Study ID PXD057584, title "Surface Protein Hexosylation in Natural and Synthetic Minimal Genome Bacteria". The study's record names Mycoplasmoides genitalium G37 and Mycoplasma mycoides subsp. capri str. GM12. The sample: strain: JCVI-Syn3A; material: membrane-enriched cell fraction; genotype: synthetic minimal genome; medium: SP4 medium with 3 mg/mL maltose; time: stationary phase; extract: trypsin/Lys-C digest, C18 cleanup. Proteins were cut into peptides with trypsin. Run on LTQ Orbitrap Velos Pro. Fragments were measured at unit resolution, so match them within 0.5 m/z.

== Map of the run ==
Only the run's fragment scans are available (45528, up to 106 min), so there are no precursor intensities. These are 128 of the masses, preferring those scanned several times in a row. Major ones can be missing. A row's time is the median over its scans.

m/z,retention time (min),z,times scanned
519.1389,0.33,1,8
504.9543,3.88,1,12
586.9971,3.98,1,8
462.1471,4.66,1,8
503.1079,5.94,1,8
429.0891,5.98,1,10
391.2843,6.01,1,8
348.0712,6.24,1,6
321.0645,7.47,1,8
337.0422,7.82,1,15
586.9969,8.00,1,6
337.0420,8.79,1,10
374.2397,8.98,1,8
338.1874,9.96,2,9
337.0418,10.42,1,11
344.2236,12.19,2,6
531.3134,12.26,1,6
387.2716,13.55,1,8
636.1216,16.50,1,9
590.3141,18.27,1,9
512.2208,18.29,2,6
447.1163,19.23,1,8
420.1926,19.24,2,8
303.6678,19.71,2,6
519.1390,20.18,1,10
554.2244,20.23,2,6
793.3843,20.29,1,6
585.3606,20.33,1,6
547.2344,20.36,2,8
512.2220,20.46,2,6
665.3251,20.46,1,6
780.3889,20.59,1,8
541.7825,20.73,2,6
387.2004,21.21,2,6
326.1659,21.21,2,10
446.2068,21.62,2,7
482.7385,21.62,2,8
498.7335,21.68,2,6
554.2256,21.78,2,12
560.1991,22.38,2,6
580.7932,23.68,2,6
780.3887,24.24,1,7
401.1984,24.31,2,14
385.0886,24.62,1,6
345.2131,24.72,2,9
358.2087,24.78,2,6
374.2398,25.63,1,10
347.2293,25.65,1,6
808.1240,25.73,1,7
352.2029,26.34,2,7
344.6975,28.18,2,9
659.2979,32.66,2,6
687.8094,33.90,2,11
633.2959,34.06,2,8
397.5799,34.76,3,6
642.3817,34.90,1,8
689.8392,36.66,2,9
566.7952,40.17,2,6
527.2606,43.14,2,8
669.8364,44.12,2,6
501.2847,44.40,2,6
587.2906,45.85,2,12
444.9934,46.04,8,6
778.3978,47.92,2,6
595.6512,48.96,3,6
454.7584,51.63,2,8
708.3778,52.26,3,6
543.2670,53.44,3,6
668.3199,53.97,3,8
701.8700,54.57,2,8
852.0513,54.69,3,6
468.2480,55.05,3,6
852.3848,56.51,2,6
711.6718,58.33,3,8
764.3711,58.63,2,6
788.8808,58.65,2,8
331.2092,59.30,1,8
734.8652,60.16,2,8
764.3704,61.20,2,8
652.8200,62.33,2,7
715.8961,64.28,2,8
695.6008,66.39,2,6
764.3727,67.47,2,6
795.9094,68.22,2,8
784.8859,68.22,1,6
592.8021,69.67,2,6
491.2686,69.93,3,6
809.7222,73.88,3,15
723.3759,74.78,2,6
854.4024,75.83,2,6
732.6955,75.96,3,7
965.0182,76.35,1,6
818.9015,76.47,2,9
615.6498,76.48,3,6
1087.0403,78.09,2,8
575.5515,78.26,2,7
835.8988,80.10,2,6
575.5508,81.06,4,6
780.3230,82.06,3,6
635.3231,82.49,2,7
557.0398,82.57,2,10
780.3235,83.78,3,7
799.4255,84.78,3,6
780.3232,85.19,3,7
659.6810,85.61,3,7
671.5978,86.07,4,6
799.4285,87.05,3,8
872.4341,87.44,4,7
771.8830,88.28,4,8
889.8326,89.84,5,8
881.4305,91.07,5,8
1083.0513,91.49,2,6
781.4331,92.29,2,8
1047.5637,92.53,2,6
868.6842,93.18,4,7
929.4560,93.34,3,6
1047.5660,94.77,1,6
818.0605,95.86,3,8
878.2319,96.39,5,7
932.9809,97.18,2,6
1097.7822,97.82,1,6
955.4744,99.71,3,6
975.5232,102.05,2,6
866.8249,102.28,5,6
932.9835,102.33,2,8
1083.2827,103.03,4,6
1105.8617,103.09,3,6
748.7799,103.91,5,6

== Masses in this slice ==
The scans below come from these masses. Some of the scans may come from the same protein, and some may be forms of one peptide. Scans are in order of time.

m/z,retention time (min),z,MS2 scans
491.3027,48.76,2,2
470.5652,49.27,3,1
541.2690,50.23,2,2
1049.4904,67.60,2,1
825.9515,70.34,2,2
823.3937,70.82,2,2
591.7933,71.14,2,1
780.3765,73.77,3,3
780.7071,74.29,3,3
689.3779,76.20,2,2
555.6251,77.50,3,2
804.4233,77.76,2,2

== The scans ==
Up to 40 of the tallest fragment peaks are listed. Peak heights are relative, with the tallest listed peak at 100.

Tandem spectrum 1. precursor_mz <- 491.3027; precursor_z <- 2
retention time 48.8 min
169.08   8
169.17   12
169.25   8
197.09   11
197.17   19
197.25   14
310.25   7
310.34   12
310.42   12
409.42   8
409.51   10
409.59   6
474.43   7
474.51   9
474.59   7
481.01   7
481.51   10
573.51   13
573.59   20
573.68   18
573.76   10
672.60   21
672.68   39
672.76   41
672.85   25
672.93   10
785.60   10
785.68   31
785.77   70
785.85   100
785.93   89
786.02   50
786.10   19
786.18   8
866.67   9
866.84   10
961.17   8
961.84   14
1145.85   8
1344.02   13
Best hit: PVIVVEPTK [likely]
Protein: Pyruvate dehydrogenase E1 component subunit beta (pdhB, A0AAE2EIP0, Mycoplasma mycoides), if the peptide is right
Peak assignments:
474.51: y4
573.59: y5
672.76: y6
785.85: y7
197.17: b2
310.34: b3
409.51: b4
866.84: y8-H2O
169.17: a2

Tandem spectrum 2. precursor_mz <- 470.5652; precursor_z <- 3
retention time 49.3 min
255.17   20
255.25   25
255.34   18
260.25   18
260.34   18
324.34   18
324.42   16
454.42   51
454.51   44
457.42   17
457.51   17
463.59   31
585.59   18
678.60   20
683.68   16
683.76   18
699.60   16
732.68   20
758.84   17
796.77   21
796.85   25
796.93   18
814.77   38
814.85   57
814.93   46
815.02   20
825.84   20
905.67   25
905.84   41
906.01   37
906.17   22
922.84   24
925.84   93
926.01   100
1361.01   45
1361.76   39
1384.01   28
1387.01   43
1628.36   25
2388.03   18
Best hit: DRGEGYFQVNPK [toss-up]
Protein: Pyruvate dehydrogenase E1 component subunit beta (pdhB, A0AAE2EIP0, Mycoplasma mycoides), if the peptide is right
Peak assignments:
457.51: y4
585.59: y5
732.68: y6
255.25: b2-NH3

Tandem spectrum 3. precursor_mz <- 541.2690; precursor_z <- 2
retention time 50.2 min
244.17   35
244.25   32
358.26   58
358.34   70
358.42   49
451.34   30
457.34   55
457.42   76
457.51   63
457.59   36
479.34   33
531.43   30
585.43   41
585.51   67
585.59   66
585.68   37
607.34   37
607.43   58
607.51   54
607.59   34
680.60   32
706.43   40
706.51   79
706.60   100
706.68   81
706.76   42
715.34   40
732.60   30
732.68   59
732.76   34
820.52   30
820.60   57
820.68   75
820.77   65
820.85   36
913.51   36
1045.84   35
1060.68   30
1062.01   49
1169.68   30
Best hit: EGYFQVNPK [near certain]
Protein: Pyruvate dehydrogenase E1 component subunit beta (pdhB, A0AAE2EIP0, Mycoplasma mycoides)
Peak assignments:
244.17: y2
358.34: y3
457.42: y4
585.51: y5
732.68: y6

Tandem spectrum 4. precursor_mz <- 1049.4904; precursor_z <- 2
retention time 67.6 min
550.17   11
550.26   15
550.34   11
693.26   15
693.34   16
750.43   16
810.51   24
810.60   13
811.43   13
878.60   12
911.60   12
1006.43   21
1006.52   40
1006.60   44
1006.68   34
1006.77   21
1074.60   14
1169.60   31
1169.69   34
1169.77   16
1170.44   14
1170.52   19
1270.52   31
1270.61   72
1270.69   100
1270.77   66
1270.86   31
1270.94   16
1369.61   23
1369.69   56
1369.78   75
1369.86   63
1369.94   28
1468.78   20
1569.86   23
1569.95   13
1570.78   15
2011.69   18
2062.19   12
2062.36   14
Best hit: EGNDLTVVTYGAQTVDC(+57.02)QK [near certain]
Protein: Pyruvate dehydrogenase E1 component subunit beta (pdhB, A0AAE2EIP0, Mycoplasma mycoides)
Peak assignments:
550.26: y4
750.43: y6
878.60: y7
1006.60: y9
1169.69: y10
1270.69: y11
1369.78: y12
1468.78: y13
1569.86: y14
810.51: b8-H2O
911.60: b9-H2O
1074.60: b10-H2O

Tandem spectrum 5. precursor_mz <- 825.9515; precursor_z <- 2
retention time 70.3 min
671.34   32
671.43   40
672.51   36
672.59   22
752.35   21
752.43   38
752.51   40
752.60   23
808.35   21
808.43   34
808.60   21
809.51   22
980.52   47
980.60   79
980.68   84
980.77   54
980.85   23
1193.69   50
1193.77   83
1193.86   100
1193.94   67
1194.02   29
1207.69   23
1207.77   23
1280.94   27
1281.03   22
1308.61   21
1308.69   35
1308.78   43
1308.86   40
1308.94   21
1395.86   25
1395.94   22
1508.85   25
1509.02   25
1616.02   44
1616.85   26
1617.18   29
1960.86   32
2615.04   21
Best hit: AAIDSPDPVIVVEPTK [likely]
Protein: Pyruvate dehydrogenase E1 component subunit beta (pdhB, A0AAE2EIP0, Mycoplasma mycoides), if the peptide is right
Peak assignments:
1193.86: y11
1280.94: y12
1395.86: y13
1508.85: y14

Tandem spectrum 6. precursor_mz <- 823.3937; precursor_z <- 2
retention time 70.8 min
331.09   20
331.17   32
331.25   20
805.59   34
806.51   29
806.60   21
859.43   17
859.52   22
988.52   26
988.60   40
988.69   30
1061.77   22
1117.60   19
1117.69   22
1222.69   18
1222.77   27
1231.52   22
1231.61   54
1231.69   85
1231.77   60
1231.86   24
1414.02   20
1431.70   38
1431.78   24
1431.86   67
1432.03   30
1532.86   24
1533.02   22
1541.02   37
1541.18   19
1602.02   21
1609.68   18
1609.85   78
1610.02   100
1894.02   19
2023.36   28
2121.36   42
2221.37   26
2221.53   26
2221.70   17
Best hit: ITTVNEEC(+57.02)FEYIK [very likely]
Protein: Pyruvate dehydrogenase E1 component subunit beta (pdhB, A0AAE2EIP0, Mycoplasma mycoides)
Peak assignments:
859.52: y6
988.60: y7
1117.69: y8
1231.69: y9
1431.86: y11
1532.86: y12

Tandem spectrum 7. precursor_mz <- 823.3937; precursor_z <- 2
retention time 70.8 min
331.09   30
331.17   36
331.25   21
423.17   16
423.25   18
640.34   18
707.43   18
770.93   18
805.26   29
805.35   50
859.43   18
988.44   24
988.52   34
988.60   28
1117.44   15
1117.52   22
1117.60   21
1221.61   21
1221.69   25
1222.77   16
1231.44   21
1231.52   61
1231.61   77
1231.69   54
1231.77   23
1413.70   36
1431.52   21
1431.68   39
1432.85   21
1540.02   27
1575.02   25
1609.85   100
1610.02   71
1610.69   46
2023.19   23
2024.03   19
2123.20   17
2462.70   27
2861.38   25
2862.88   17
The same precursor as scan 6 and at about the same time. Shared peaks include that scan's y6, y7, y8, y9 and y11.
Best hit: ITTVNEEC(+57.02)FEYIK [near certain]
Protein: Pyruvate dehydrogenase E1 component subunit beta (pdhB, A0AAE2EIP0, Mycoplasma mycoides)
Peak assignments:
423.25: y3
859.43: y6
988.52: y7
1117.52: y8
1231.61: y9
1431.68: y11
707.43: y11-H2O++
640.34: b6-H2O
1432.85: y11 isotope

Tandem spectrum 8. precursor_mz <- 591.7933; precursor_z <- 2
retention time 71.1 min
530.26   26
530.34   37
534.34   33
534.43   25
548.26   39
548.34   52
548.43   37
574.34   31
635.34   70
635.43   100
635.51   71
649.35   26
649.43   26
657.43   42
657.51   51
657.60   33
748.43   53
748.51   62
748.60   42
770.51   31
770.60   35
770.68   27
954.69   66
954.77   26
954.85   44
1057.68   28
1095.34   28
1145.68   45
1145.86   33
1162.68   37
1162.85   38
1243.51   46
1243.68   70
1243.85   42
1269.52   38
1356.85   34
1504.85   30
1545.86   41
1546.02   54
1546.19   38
Best hit: GYDVITPFDR [likely]
Protein: Pyruvate dehydrogenase E1 component subunit beta (pdhB, A0AAE2EIP0, Mycoplasma mycoides), if the peptide is right
Peak assignments:
534.34: y4
635.43: y5
748.51: y6
548.34: b5
649.35: b6
530.34: b5-H2O

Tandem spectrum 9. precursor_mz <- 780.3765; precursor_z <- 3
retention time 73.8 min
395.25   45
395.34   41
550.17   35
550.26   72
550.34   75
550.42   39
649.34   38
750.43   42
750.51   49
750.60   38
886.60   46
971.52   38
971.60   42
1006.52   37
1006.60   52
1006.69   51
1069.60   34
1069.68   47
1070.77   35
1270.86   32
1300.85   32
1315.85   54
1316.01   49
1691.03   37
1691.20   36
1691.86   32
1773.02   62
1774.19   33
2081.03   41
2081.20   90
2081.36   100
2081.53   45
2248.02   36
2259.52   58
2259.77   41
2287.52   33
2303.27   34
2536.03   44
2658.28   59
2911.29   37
Against scan 4, this peptide measures about 241.14 Da heavier. Recurring here: scan 4's y4, y6, y9 and y11.
Best hit: IQEGNDLTVVTYGAQTVDC(+57.02)QK [very likely]
Protein: Pyruvate dehydrogenase E1 component subunit beta (pdhB, A0AAE2EIP0, Mycoplasma mycoides)
Peak assignments:
550.34: y4
649.34: y5
750.51: y6
1006.60: y9
1270.86: y11
1069.68: b10
1691.03: b16
886.60: b17-H2O++
1070.77: b10 isotope

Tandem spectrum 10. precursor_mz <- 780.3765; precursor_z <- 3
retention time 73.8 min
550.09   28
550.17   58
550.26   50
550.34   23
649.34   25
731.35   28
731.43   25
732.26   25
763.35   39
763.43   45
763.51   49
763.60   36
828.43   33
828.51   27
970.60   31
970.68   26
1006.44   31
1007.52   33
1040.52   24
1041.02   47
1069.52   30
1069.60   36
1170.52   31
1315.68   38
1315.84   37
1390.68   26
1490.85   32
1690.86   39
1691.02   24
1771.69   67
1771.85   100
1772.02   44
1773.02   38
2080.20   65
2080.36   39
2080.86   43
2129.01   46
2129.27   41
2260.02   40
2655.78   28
The same precursor as scan 9 and at about the same time. Shared peaks include that scan's b10, b16, y4, y5 and y9.
Best hit: IQEGNDLTVVTYGAQTVDC(+57.02)QK [very likely]
Protein: Pyruvate dehydrogenase E1 component subunit beta (pdhB, A0AAE2EIP0, Mycoplasma mycoides)
Peak assignments:
550.17: y4
649.34: y5
1006.44: y9
970.60: b9
1069.60: b10
1170.52: b11
1390.68: b13
731.35: b14++
1690.86: b16
1040.52: y19-H2O++
1315.68: b12-H2O

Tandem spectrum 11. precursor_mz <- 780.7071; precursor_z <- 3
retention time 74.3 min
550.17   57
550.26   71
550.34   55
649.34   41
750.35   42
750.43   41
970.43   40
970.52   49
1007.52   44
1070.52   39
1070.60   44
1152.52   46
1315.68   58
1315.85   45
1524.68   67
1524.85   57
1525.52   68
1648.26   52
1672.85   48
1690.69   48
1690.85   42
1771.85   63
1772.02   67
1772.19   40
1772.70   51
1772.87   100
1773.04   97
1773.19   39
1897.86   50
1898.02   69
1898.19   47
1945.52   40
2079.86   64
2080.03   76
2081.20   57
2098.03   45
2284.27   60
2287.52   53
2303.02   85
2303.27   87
Relative to scan 9, this peptide measures about 0.99 Da heavier. The peaks in common include scan 9's y4, y5 and y6.
Best hit: IQEGNDLTVVTYGAQ(+0.98)TVDC(+57.02)QK [likely]
Protein: Pyruvate dehydrogenase E1 component subunit beta (pdhB, A0AAE2EIP0, Mycoplasma mycoides), if the peptide is right
Peak assignments:
550.26: y4
649.34: y5
750.35: y6
1007.52: y9
970.52: b9

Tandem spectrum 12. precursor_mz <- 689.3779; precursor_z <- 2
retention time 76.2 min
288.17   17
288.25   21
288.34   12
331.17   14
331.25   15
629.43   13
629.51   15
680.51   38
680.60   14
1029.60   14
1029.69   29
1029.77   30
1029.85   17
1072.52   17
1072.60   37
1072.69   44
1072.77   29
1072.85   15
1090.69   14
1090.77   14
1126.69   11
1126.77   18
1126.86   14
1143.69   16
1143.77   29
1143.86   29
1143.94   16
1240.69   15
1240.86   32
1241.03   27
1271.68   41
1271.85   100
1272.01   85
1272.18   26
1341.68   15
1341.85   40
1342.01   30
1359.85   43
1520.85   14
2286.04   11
Best hit: HPNATIDLIDLR [very likely]
Protein: Pyruvate dehydrogenase E1 component subunit beta (pdhB, A0AAE2EIP0, Mycoplasma mycoides)
Peak assignments:
288.25: y2
629.51: y5
1029.77: y9
1143.77: y10
1240.86: y11
1090.69: b10
1126.77: y10-NH3
331.25: b3-H2O
1072.69: b10-H2O
680.51: precursor-H2O++

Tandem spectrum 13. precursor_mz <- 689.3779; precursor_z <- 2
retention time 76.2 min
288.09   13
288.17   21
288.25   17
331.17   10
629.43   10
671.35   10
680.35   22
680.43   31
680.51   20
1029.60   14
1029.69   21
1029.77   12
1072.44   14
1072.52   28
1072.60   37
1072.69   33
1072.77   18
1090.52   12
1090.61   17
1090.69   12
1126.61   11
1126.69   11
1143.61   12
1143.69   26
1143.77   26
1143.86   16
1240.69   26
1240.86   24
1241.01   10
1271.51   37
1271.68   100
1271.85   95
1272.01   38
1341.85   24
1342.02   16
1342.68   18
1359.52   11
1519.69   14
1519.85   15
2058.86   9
The same precursor as scan 12 and at about the same time. Recurring here: that scan's b10, y2, y5, y9, y10 and y11.
Best hit: HPNATIDLIDLR [very likely]
Protein: Pyruvate dehydrogenase E1 component subunit beta (pdhB, A0AAE2EIP0, Mycoplasma mycoides)
Peak assignments:
288.17: y2
629.43: y5
1029.69: y9
1143.77: y10
1240.69: y11
1090.61: b10
1126.69: y10-NH3
331.17: b3-H2O
1072.60: b10-H2O
680.43: precursor-H2O++

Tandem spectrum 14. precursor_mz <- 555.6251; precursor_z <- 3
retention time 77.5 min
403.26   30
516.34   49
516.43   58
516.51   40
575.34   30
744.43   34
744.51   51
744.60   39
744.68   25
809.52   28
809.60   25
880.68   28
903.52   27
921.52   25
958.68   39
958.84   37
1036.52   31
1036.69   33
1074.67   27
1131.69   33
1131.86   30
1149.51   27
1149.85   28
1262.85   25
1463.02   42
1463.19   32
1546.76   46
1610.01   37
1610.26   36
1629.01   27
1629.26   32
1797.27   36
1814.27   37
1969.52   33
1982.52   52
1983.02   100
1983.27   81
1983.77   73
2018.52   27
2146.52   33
Best hit: (+57.02)-ETHPNATIDLIDLR [long shot] / ETH(+57.02)PNATIDLIDLR [long shot]
The site of the modification is ambiguous.
Protein: Pyruvate dehydrogenase E1 component subunit beta (pdhB, A0AAE2EIP0, Mycoplasma mycoides), if the peptide is right
Peak assignments (top candidate):
403.26: y3
516.43: y4
744.51: y6
958.68: y8
921.52: b8
1036.69: b9
1149.85: b10
575.34: b10++
1262.85: b11
903.52: b8-H2O

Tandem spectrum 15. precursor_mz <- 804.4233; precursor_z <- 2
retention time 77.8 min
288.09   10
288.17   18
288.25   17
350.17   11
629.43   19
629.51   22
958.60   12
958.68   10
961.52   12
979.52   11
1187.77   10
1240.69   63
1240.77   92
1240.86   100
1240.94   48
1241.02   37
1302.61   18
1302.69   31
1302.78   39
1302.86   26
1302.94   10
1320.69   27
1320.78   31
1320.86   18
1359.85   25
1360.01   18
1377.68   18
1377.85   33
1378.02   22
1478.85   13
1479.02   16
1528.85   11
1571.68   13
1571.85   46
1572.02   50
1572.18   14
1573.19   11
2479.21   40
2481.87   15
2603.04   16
Relative to scan 12, the neutral mass is about 230.09 Da heavier. The peaks in common include scan 12's y2, y5 and y11. Shifted by that mass: scan 12's b10 to 1320.78 (b12 here).
Best hit: ETHPNATIDLIDLR [very likely]
Protein: Pyruvate dehydrogenase E1 component subunit beta (pdhB, A0AAE2EIP0, Mycoplasma mycoides)
Peak assignments:
288.17: y2
629.51: y5
958.60: y8
1240.86: y11
1377.85: y12
1479.02: y13
979.52: b9
1320.78: b12
1359.85: y12-H2O
350.17: b3-H2O
961.52: b9-H2O
1187.77: b11-H2O
1302.78: b12-H2O

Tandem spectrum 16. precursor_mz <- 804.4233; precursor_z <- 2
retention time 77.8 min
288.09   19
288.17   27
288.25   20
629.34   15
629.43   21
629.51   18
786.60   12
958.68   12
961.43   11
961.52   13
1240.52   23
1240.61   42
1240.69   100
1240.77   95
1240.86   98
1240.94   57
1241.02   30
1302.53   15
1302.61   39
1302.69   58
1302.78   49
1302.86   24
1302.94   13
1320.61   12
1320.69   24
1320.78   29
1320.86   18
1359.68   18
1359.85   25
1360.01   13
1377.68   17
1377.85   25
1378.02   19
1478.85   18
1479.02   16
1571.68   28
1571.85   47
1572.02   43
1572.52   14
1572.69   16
Same precursor as scan 15 and at about the same time. Shared peaks include that scan's b12, y2, y5, y8, y11, y12 and y13.
Best hit: ETHPNATIDLIDLR [very likely]
Protein: Pyruvate dehydrogenase E1 component subunit beta (pdhB, A0AAE2EIP0, Mycoplasma mycoides)
Peak assignments:
288.17: y2
629.43: y5
958.68: y8
1240.69: y11
1377.85: y12
1478.85: y13
1320.78: b12
1359.85: y12-H2O
961.52: b9-H2O
1302.69: b12-H2O

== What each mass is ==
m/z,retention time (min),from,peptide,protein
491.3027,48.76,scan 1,PVIVVEPTK (uncertain),"pdhB, if the peptide is right"
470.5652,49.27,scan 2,DRGEGYFQVNPK (only a guess),"pdhB, if the peptide is right"
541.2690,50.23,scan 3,EGYFQVNPK,pdhB
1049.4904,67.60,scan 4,EGNDLTVVTYGAQTVDC(+57.02)QK,pdhB
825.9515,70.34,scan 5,AAIDSPDPVIVVEPTK (uncertain),"pdhB, if the peptide is right"
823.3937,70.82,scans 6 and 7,ITTVNEEC(+57.02)FEYIK,pdhB
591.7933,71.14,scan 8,GYDVITPFDR (uncertain),"pdhB, if the peptide is right"
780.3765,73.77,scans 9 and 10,IQEGNDLTVVTYGAQTVDC(+57.02)QK,pdhB
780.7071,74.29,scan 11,IQEGNDLTVVTYGAQ(+0.98)TVDC(+57.02)QK (uncertain),"pdhB, if the peptide is right"
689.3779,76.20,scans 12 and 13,HPNATIDLIDLR,pdhB
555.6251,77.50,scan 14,(+57.02)-ETHPNATIDLIDLR (only a guess),"pdhB, if the peptide is right"
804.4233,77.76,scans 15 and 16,ETHPNATIDLIDLR,pdhB

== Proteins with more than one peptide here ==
- Scans 3, 4, 6, 7, 9, 10, 12, 13, 15 and 16: 6 peptides of Pyruvate dehydrogenase E1 component subunit beta (pdhB, A0AAE2EIP0, Mycoplasma mycoides). These scans cover residues 199-219, 226-239, 276-288 and 307-315 of its 329 residues. Scans 1, 2, 5, 8, 11 and 14 may belong here too.